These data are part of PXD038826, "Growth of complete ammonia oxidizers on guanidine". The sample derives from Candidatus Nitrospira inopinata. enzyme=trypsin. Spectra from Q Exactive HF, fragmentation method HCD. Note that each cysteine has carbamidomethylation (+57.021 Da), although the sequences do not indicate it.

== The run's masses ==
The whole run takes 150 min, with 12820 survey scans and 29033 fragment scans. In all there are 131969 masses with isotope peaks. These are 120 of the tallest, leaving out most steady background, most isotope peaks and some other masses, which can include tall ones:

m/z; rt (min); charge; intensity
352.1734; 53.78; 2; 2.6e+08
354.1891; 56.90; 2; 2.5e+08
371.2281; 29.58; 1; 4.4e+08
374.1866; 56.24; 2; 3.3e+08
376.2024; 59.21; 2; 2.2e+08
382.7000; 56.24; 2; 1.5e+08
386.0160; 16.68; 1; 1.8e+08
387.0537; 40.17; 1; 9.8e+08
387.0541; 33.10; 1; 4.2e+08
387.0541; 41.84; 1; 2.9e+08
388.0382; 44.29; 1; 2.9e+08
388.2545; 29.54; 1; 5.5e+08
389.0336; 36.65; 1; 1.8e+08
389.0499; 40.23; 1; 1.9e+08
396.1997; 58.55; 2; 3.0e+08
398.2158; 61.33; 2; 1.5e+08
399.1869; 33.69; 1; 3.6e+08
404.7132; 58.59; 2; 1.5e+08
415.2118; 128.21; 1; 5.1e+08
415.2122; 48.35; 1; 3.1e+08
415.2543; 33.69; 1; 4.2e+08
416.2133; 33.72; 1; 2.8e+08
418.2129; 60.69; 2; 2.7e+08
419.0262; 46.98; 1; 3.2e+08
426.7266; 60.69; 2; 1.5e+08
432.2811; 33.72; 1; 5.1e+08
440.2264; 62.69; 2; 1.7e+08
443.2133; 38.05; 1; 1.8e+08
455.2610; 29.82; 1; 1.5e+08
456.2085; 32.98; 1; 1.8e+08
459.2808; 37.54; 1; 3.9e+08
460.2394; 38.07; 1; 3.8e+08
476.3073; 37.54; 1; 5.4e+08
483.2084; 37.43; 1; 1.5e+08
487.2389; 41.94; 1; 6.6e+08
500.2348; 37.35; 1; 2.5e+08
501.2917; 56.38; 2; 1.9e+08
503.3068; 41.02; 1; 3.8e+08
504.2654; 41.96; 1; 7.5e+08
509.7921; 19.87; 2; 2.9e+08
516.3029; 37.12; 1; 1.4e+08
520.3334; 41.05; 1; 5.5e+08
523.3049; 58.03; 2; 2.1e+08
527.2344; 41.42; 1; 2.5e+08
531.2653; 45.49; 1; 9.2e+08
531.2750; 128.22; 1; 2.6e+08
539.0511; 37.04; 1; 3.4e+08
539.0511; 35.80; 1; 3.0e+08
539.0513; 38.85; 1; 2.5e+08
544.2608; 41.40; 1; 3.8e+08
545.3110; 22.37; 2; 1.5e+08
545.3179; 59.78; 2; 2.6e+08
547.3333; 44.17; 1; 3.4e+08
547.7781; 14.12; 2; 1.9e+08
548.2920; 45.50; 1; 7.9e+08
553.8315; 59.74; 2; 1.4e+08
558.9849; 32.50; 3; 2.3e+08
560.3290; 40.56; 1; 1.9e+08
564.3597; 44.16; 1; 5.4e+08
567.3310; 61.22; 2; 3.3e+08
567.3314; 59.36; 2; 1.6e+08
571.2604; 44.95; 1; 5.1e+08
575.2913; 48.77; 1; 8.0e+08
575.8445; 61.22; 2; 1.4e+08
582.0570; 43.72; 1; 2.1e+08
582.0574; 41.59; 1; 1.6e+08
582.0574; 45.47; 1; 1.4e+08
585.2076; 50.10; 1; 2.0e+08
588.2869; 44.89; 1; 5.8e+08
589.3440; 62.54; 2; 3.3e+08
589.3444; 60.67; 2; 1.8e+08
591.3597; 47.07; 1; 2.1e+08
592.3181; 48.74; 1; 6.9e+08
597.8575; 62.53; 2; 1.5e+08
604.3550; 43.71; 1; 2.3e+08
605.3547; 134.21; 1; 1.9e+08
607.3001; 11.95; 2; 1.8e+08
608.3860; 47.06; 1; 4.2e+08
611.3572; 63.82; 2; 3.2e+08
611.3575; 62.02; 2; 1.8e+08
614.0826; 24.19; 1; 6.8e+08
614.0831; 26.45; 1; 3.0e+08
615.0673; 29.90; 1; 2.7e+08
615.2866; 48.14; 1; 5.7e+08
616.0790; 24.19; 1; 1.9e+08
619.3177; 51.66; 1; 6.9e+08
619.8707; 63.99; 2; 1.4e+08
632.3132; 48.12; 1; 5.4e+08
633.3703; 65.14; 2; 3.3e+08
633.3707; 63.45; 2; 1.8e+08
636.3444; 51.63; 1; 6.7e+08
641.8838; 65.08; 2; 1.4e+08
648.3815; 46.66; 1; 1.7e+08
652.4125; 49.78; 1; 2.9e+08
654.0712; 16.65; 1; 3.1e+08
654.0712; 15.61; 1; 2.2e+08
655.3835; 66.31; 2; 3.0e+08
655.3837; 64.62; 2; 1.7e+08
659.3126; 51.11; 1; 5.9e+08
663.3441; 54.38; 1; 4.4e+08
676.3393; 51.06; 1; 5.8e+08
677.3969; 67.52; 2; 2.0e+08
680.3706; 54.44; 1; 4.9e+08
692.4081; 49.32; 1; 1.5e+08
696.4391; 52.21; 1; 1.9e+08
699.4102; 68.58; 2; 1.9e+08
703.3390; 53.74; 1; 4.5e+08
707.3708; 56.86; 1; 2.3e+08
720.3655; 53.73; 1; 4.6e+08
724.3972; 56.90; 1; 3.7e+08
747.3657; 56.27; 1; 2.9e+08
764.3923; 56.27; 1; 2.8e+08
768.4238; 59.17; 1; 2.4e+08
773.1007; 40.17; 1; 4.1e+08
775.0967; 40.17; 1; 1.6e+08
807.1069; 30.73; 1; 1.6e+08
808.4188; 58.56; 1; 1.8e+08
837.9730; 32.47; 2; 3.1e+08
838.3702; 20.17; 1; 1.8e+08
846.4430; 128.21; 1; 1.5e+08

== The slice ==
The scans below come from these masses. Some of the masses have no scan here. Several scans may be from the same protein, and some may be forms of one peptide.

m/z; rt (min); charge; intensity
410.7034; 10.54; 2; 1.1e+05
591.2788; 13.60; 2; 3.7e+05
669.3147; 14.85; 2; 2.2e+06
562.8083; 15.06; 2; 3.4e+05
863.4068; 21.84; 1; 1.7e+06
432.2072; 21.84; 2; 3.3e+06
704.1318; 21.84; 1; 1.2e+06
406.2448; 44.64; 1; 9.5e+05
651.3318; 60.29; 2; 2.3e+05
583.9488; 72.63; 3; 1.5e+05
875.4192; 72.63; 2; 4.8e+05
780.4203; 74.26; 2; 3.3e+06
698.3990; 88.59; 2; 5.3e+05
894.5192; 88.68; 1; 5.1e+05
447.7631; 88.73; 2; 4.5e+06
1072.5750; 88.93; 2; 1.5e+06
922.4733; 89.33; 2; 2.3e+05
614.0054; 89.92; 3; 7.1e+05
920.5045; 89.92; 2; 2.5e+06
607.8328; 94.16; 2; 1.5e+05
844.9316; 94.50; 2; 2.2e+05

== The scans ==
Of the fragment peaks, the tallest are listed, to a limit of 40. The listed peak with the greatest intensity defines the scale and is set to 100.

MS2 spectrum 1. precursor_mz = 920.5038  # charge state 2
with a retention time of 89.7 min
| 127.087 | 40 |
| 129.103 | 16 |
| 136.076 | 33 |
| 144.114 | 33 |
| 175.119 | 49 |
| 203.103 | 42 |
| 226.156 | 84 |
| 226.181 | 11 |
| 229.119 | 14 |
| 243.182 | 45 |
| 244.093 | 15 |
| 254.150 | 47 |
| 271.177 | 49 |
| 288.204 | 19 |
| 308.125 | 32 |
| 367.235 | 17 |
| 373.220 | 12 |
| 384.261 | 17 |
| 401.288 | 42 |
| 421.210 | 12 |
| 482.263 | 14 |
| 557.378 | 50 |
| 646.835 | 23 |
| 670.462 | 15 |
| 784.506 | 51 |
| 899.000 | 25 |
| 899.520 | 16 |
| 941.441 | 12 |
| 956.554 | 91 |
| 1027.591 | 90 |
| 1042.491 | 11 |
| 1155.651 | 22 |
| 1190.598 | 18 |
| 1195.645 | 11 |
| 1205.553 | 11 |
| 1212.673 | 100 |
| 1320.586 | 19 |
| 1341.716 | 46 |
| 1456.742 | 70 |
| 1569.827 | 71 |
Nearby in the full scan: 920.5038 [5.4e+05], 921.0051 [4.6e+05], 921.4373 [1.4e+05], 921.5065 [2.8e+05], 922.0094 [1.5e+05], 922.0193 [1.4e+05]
First choice: [Carbamyl]-KVLDEGQAGDNIGVLLR
Probability correct: 90%
Alternative assignments: none found
Annotation: 144.11: a1; 175.12: y1; 229.12: internal LD; 243.18: a2; 244.09: internal AGD; 254.15: b2-NH3; 271.18: b2; 288.20: y2; 367.24: b3-NH3; 384.26: b3; 401.29: y3; 482.26: b4-NH3; 557.38: y5; 670.46: y6; 784.51: y7; 956.55: y9; 1027.59: y10; 1155.65: y11; 1195.65: y12-NH3; 1212.67: y12; 1341.72: y13; 1456.74: y14; 1569.83: y15

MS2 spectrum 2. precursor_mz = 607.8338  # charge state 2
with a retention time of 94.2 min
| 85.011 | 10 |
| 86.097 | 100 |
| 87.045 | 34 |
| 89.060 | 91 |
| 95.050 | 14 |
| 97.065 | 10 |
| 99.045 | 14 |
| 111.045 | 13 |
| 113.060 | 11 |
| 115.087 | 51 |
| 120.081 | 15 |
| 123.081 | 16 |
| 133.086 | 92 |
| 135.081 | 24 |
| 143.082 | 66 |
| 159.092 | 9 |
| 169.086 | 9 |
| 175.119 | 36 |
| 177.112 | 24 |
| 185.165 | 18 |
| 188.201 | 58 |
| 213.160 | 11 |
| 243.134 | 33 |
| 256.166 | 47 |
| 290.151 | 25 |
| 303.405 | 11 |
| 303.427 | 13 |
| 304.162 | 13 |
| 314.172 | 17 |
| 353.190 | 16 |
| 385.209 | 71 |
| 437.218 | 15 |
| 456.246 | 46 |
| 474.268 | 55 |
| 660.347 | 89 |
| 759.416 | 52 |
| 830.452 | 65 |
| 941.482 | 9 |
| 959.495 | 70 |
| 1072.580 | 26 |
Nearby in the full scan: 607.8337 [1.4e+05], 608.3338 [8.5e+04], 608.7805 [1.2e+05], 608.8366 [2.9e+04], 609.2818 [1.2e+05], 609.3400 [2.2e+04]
First choice: [Carbamyl]-VIEAVWGLER
Probability correct: 90%
Alternative assignments: none found
Annotation: 86.10: imm L/I; 115.09: a1; 143.08: b1; 159.09: imm W; 175.12: y1; 243.13: internal IE; 256.17: b2; 304.16: y2; 314.17: internal IEA; 385.21: b3; 456.25: b4; 474.27: y4; 660.35: y5; 759.42: y6; 830.45: y7; 941.48: y8-H2O; 959.50: y8; 1072.58: y9

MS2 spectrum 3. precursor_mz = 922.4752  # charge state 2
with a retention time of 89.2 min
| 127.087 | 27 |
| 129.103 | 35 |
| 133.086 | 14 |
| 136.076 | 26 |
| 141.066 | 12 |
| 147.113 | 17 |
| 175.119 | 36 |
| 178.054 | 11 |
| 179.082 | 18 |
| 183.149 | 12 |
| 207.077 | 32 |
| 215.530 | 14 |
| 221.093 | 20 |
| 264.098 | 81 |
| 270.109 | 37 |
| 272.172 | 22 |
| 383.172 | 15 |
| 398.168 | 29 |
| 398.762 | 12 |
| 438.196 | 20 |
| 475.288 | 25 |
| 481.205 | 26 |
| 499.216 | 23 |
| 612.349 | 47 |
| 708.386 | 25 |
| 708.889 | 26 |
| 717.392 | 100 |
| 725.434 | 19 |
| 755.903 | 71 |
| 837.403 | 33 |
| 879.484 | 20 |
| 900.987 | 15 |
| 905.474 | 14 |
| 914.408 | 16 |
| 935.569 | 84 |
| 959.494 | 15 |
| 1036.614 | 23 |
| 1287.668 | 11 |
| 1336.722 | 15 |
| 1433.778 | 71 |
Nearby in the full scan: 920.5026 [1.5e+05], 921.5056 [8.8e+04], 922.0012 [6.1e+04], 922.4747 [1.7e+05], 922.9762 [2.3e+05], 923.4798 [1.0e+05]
First choice: [Carbamyl]-YGFPGDQTPIIHGSALK
Probability correct: 80%
Alternative assignments: none found
Annotation: 129.10: y1-H2O; 136.08: imm Y; 147.11: y1; 179.08: a1; 207.08: b1; 264.10: b2; 270.11: internal PGD; 383.17: a3; 398.17: internal PGDQ; 475.29: y5; 499.22: internal PGDQT; 612.35: y6; 708.39: y14-H2O++; 708.89: y14-H2O++ isotope; 717.39: y14++; 725.43: y7; 935.57: y9; 1036.61: y10; 1336.72: y13; 1433.78: y14

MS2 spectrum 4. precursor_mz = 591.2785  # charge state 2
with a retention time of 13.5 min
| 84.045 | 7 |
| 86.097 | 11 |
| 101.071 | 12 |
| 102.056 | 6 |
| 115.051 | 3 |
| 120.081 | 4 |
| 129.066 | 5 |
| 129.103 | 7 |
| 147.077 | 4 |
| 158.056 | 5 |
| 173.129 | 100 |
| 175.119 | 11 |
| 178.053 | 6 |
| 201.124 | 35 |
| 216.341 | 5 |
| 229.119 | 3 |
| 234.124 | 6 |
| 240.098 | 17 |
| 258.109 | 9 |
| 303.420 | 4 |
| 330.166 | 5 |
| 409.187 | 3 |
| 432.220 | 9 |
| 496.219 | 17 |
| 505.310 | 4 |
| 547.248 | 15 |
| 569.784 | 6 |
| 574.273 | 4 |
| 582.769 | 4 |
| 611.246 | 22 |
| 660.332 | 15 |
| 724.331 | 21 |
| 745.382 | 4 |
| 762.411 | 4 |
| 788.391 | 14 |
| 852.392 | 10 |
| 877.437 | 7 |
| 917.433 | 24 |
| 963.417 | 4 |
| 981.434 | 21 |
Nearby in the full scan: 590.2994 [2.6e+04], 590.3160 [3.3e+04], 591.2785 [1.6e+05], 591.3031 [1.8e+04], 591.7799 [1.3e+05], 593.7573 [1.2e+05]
First choice: TVEQLDSSM[Oxidation]R
Probability correct: 99%
Alternative assignments: none found
Annotation: 84.05: imm E-H2O; 86.10: imm L/I; 101.07: imm Q; 102.06: imm E; 173.13: a2; 175.12: y1; 201.12: b2; 229.12: internal VE; 240.10: internal EQ-H2O; 258.11: internal EQ; 330.17: b3; 409.19: y3; 432.22: y4-CH4SO; 496.22: y4; 547.25: y5-CH4SO; 582.77: p-NH3++; 611.25: y5; 660.33: y6-CH4SO; 724.33: y6; 788.39: y7-CH4SO; 852.39: y7; 917.43: y8-CH4SO; 963.42: y8-H2O; 981.43: y8

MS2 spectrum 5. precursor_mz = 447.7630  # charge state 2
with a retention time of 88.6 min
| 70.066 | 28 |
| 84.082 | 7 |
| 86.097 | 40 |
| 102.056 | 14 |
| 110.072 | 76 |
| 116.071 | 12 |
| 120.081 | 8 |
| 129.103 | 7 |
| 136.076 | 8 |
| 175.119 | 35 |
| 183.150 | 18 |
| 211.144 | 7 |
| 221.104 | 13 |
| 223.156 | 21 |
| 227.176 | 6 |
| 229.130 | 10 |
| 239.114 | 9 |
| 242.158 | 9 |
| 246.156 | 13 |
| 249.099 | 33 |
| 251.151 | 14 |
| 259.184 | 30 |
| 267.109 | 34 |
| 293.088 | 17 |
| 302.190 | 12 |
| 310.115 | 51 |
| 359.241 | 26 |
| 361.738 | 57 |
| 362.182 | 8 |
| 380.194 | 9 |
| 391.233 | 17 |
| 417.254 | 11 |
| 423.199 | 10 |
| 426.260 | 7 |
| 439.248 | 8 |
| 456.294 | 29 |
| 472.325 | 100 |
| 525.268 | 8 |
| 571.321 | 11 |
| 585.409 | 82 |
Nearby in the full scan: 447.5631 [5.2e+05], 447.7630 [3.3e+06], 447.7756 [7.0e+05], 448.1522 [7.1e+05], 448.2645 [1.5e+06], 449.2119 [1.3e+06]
First choice: [Carbamyl]-EHILLAR
Probability correct: 90%
Alternative assignments: none found
Annotation: 86.10: imm L/I; 102.06: imm E; 110.07: imm H; 175.12: y1; 223.16: internal HI-CO; 227.18: internal IL; 229.13: y2-NH3; 246.16: y2; 251.15: internal HI; 310.12: b2; 359.24: y3; 361.74: y6++; 423.20: b3; 439.25: p-NH3++; 472.33: y4; 585.41: y5

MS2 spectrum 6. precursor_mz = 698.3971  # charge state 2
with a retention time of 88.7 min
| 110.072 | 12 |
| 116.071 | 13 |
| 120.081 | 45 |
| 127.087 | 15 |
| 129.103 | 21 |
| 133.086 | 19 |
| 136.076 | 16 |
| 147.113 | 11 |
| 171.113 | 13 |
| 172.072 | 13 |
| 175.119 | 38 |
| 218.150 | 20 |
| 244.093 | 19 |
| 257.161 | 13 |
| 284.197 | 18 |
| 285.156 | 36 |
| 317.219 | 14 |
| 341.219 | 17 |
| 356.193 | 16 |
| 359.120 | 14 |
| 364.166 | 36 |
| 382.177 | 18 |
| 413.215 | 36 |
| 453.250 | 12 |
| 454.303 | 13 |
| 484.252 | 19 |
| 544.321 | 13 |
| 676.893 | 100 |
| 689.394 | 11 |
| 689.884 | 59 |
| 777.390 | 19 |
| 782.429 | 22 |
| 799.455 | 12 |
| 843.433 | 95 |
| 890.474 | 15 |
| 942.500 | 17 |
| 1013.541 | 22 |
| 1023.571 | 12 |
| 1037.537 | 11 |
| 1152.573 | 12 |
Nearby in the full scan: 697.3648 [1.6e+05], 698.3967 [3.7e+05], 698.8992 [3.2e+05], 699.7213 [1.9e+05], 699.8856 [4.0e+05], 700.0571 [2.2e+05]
First choice: [Carbamyl]-GALAGALGPVTGGRR
Probability correct: 90%
Alternative assignments: none found
Annotation: 172.07: b2; 175.12: y1; 257.16: a3; 285.16: b3; 356.19: b4; 413.22: b5; 484.25: b6; 689.39: p-H2O++; 689.88: p-NH3++; 782.43: y8-NH3; 799.46: y8; 1023.57: y11-NH3

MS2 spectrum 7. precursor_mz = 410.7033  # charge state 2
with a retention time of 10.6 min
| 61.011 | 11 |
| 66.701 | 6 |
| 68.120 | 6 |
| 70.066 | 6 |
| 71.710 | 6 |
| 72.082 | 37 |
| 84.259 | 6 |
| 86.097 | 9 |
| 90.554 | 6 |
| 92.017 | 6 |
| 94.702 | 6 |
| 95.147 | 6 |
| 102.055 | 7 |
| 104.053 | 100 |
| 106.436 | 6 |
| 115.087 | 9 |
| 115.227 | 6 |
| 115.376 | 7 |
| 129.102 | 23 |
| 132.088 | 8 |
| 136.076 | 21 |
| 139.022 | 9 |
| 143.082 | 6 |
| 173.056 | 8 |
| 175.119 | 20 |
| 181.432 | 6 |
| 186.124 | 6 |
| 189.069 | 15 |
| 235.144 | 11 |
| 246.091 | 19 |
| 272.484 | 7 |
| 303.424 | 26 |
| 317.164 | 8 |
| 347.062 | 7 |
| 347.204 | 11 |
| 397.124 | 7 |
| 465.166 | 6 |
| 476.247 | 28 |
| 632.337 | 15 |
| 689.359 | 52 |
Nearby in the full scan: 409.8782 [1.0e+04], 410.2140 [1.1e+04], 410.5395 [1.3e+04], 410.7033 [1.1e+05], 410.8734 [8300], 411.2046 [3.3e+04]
First choice: MGGVEATR
Probability correct: 99%
Alternative assignments: none found
Annotation: 72.08: imm V; 102.06: imm E; 104.05: imm M; 175.12: y1; 189.07: b2; 246.09: b3; 347.20: y3; 476.25: y4; 632.34: y6; 689.36: y7

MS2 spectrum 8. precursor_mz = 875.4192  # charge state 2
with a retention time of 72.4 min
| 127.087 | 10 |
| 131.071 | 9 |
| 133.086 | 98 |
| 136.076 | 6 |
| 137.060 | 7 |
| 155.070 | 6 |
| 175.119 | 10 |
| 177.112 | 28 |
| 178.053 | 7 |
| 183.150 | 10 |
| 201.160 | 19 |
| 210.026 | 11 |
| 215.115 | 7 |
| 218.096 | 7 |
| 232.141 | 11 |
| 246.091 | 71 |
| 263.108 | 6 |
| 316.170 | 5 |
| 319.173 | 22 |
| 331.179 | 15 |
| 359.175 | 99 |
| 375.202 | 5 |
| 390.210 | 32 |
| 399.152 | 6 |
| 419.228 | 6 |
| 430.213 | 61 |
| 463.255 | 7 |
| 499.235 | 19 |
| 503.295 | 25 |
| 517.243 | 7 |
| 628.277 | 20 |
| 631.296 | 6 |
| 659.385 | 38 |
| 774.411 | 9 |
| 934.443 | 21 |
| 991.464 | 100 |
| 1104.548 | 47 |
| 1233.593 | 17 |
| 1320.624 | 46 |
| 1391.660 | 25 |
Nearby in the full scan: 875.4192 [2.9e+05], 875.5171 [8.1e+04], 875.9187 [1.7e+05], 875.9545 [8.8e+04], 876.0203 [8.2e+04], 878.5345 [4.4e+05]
First choice: [Carbamyl]-AMLASEIGCDGVIASGR
Probability correct: 90%
Alternative assignments: none found
Annotation: 175.12: y1; 215.12: y2-NH3; 218.10: a2; 232.14: y2; 246.09: b2; 316.17: internal MLA; 319.17: y3; 331.18: a3; 359.18: b3; 390.21: y4; 430.21: b4; 499.24: b5-H2O; 503.30: y5; 517.24: b5; 628.28: b6-H2O; 659.39: y7; 774.41: y8; 934.44: y9; 991.46: y10; 1104.55: y11; 1233.59: y12; 1320.62: y13; 1391.66: y14

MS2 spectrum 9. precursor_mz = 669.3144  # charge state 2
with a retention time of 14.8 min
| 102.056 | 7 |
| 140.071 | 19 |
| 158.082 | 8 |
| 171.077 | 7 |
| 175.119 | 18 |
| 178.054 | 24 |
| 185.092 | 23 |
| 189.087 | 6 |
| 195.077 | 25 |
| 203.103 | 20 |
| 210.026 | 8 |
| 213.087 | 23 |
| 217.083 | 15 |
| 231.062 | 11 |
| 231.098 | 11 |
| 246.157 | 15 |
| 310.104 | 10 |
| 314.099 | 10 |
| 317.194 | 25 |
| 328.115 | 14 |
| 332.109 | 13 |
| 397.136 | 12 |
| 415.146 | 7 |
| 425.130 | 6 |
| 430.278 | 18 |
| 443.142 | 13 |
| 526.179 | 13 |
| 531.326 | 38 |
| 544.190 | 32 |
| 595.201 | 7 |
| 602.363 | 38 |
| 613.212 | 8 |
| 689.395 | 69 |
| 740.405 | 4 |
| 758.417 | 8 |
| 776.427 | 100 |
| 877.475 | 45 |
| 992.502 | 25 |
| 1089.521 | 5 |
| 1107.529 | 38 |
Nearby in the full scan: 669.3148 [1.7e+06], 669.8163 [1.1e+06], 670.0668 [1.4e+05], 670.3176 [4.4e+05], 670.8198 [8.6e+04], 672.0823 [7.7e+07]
First choice: ETDDTSSATLAAR
Probability correct: 99%
Alternative assignments: none found
Annotation: 102.06: a1; 171.08: internal TS-H2O; 175.12: y1; 189.09: internal TS; 203.10: a2; 213.09: b2-H2O; 217.08: internal TD; 231.06: internal DD; 231.10: b2; 246.16: y2; 314.10: internal TDD-H2O; 317.19: y3; 328.12: b3-H2O; 332.11: internal TDD; 430.28: y4; 443.14: b4-H2O; 531.33: y5; 544.19: b5-H2O; 602.36: y6; 689.40: y7; 758.42: y8-H2O; 776.43: y8; 877.48: y9; 992.50: y10; 1089.52: y11-H2O; 1107.53: y11

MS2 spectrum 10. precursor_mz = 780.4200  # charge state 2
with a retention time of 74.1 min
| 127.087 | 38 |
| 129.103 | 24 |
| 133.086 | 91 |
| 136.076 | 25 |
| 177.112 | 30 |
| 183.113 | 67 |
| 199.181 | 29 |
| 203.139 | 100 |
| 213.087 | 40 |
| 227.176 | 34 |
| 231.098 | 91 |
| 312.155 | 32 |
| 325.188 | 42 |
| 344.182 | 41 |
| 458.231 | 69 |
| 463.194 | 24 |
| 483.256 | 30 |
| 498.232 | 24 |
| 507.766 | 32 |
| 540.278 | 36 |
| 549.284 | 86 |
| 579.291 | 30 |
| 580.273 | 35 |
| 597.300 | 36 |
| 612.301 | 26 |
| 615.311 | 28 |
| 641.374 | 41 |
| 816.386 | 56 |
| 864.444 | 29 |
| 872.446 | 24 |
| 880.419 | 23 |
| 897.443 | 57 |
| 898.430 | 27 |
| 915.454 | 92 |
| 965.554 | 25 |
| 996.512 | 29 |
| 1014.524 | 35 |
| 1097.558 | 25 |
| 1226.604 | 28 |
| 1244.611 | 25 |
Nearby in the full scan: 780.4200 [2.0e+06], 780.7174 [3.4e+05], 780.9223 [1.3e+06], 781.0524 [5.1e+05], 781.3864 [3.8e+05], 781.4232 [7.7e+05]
First choice: EGGK[Carbamyl]TVGSGVVTEILA
Probability correct: 30%
Alternative assignments: none found
Annotation: 199.18: internal IL-CO; 203.14: y2; 213.09: internal TE-H2O; 227.18: internal IL; 231.10: internal TE; 344.18: internal TEI; 458.23: b10++; 498.23: b5-H2O; 507.77: b11++; 549.28: b12-H2O++; 597.30: b6-H2O; 615.31: b6; 816.39: b9; 897.44: b10-H2O; 898.43: b10-NH3; 915.45: b10; 996.51: b11-H2O; 1014.52: b11; 1097.56: b12-H2O; 1226.60: b13-H2O; 1244.61: b13

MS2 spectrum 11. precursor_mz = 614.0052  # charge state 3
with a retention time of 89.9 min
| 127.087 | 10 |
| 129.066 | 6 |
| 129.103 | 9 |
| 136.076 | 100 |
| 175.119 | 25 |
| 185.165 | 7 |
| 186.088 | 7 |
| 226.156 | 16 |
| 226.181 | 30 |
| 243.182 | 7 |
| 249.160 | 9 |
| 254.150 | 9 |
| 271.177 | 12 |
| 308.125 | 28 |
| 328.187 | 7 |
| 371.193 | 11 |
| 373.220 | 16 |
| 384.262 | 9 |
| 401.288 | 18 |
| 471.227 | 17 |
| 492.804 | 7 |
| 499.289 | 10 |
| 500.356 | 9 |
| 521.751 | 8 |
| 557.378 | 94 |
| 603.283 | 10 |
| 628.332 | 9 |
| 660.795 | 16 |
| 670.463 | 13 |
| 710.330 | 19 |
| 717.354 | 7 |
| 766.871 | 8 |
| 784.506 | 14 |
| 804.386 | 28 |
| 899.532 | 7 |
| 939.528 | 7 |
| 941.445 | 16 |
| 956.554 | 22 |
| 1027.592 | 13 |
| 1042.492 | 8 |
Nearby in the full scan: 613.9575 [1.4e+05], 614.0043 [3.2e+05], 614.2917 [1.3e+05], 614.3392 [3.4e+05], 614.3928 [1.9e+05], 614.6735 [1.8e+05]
The same neutral mass as scan 1, at another charge and at about the same time. Recurring here: that scan's b3, y1, y3, y5, y6, y7, y9 and y10.
First choice: [Carbamyl]-KVLDEGQAGDNIGVLLR
Probability correct: 55%
Alternative assignments: K[Carbamyl]VLDEGQAGDNIGVLLR (prob. 30%)
Annotation (first sequence): 127.09: b2-H2O++; 129.07: internal AG; 175.12: y1; 186.09: internal GQ; 243.18: a2; 254.15: b2-NH3; 271.18: b2; 328.19: internal VLD; 384.26: b3; 401.29: y3; 499.29: b4; 500.36: y4; 557.38: y5; 628.33: b5; 670.46: y6; 784.51: y7; 899.53: y8; 939.53: y9-NH3; 956.55: y9; 1027.59: y10

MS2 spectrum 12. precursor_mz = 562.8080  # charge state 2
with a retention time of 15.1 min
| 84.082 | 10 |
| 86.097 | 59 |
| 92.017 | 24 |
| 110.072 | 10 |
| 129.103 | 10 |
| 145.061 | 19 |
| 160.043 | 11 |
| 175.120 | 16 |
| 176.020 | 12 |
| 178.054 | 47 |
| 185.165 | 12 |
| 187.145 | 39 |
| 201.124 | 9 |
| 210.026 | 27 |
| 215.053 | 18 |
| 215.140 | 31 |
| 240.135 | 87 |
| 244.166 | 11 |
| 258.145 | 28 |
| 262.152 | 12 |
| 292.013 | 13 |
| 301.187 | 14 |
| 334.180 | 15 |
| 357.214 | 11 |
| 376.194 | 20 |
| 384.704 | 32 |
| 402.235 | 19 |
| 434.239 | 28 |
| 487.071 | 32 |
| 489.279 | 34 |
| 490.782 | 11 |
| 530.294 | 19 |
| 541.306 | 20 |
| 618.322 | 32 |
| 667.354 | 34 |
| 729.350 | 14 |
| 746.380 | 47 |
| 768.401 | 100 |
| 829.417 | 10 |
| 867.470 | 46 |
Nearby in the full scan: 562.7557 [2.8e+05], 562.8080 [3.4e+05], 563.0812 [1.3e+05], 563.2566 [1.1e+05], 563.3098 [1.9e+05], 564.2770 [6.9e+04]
First choice: [Carbamyl]-TLVTHQTGPK
Probability correct: 90%
Alternative assignments: none found
Annotation: 84.08: imm K-NH3; 86.10: imm L/I; 110.07: imm H; 129.10: y1-H2O; 145.06: b1; 201.12: internal VT; 240.14: b2-H2O; 244.17: y2; 258.15: b2; 301.19: y3; 334.18: y6++; 357.21: b3; 376.19: y7-NH3++; 384.70: y7++; 402.24: y4; 434.24: y8++; 490.78: y9++; 530.29: y5; 667.35: y6; 768.40: y7; 867.47: y8

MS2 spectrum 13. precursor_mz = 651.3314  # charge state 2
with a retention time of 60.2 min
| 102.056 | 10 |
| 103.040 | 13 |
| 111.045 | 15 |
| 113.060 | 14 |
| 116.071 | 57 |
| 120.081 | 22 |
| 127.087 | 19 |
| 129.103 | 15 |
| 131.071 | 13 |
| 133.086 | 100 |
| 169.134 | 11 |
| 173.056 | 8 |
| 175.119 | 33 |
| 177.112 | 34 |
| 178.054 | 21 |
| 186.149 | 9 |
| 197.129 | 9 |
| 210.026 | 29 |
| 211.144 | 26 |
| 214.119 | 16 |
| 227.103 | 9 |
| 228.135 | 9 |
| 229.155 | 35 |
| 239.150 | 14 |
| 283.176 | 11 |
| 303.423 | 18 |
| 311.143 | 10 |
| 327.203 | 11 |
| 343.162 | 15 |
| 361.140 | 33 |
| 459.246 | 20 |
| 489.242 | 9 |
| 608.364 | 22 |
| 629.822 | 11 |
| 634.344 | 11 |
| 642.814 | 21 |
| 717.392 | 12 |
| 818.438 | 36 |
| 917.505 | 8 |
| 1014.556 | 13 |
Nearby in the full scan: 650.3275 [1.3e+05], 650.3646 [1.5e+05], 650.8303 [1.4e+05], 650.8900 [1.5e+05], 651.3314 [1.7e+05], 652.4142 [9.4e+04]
First choice: GDNPVTTNVVER picked at isotope +1
Probability correct: 90%
Alternative assignments: none found
Annotation: 102.06: imm E; 173.06: b2; 175.12: y1; 717.39: y6; 818.44: y7; 917.51: y8; 1014.56: y9

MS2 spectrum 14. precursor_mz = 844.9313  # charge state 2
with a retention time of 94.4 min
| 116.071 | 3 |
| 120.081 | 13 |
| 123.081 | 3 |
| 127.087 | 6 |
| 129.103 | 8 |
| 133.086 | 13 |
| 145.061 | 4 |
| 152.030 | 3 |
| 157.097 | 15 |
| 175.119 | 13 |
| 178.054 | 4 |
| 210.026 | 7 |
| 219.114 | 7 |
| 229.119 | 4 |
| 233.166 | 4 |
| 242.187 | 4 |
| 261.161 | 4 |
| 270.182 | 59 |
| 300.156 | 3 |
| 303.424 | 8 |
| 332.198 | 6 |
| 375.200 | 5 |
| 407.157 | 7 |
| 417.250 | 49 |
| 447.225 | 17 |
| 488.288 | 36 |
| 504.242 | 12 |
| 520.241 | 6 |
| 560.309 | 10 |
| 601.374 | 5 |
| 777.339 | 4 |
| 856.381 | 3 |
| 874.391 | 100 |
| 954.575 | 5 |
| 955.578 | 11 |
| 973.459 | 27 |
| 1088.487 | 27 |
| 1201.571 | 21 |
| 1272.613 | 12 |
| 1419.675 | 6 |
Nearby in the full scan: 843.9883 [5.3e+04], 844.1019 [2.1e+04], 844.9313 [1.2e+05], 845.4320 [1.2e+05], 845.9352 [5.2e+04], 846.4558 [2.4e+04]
First choice: [Carbamyl]-LIFALDVPSADEAER
Probability correct: 90%
Alternative assignments: none found
Annotation: 120.08: imm F; 129.10: a1; 157.10: b1; 175.12: y1; 219.11: internal FA; 229.12: internal LD; 233.17: internal IF-CO; 242.19: a2; 261.16: internal IF; 270.18: b2; 300.16: internal ALD; 332.20: internal IFA; 375.20: y3; 417.25: b3; 447.23: internal FALD; 488.29: b4; 504.24: y4; 601.37: b5; 777.34: y7; 856.38: y8-H2O; 874.39: y8; 973.46: y9; 1088.49: y10; 1201.57: y11; 1272.61: y12; 1419.68: y13

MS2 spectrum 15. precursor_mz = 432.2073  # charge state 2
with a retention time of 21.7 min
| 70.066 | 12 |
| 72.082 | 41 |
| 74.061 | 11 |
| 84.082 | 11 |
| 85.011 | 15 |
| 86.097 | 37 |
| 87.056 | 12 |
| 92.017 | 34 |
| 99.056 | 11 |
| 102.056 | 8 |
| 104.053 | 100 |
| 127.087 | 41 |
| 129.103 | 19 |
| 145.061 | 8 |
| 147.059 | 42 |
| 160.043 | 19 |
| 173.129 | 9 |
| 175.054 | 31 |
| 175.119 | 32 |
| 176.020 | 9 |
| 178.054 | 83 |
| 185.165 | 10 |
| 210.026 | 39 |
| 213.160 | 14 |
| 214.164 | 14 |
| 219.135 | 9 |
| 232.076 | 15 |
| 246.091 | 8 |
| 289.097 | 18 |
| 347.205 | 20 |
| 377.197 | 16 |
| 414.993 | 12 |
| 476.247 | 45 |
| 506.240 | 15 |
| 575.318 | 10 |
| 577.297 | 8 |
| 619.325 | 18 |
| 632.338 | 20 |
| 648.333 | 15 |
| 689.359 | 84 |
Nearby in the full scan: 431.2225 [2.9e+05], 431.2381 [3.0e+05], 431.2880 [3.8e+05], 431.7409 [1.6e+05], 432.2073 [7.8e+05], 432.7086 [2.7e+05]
Against scan 7, the neutral mass is about 43.01 Da heavier. Recurring here: scan 7's y1, y3, y4, y6 and y7. Moved by the same mass: that scan's b2 to 232.08, b3 to 289.10.
First choice: [Carbamyl]-MGGVEATR
Probability correct: 90%
Alternative assignments: none found
Annotation: 72.08: imm V; 74.06: imm T; 102.06: imm E; 104.05: imm M; 147.06: a1; 175.05: b1; 175.12: y1; 232.08: b2; 289.10: b3; 347.21: y3; 476.25: y4; 575.32: y5; 632.34: y6; 689.36: y7

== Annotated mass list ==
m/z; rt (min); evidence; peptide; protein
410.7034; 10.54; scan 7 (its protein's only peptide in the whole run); MGGVEATR; liaR (rests on one peptide)
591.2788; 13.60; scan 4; TVEQLDSSM[Oxidation]R; yrpG
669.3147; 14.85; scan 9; ETDDTSSATLAAR; prpD
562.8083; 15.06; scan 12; [Carbamyl]-TLVTHQTGPK; sucC
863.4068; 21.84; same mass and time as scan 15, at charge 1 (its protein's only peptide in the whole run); [Carbamyl]-MGGVEATR; liaR (rests on one peptide)
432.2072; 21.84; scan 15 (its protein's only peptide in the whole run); [Carbamyl]-MGGVEATR; liaR (rests on one peptide)
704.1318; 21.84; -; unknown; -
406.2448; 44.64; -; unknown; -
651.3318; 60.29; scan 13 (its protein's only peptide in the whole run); GDNPVTTNVVER picked at isotope +1; Putative Type IV pilus assembly protein PilY1 (A0A0S4KUQ9) (rests on one peptide)
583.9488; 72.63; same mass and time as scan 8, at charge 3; [Carbamyl]-AMLASEIGCDGVIASGR; pyrF
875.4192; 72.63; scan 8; [Carbamyl]-AMLASEIGCDGVIASGR; pyrF
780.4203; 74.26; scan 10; EGGK[Carbamyl]TVGSGVVTEILA (only a guess); tufB, if the peptide is right
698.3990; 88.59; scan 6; [Carbamyl]-GALAGALGPVTGGRR; yrpG
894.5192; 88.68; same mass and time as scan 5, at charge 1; [Carbamyl]-EHILLAR; tufB
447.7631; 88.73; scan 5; [Carbamyl]-EHILLAR; tufB
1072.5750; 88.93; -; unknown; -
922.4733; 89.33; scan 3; [Carbamyl]-YGFPGDQTPIIHGSALK (uncertain); tufB, if the peptide is right
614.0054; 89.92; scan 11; [Carbamyl]-KVLDEGQAGDNIGVLLR (site uncertain); tufB
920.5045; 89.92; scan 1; [Carbamyl]-KVLDEGQAGDNIGVLLR; tufB
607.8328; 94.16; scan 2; [Carbamyl]-VIEAVWGLER; prpD
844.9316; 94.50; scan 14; [Carbamyl]-LIFALDVPSADEAER; pyrF

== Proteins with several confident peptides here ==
- Scans 1, 5 and 11: 2 peptides of Elongation factor Tu (tufB, A0A0S4KU72, Candidatus Nitrospira). These scans cover residues 123-129 and 271-287 of its 401 residues. Scans 3 and 10 may belong here too.
- Scans 2 and 9: 2 peptides of 2-methylcitrate dehydratase (prpD, A0A0S4KNH1, Candidatus Nitrospira). These scans cover residues 7-19 and 454-463 of its 479 residues.
- Scans 4 and 6: 2 peptides of Uncharacterized oxidoreductase YrpG (yrpG, A0A0S4KXN7, Candidatus Nitrospira). These scans cover residues 216-230 and 283-292 of its 323 residues.
- Scans 8 and 14: 2 peptides of Orotidine 5'-phosphate decarboxylase (pyrF, A0A0S4KT81, Candidatus Nitrospira). These scans cover residues 10-24 and 143-159 of its 237 residues.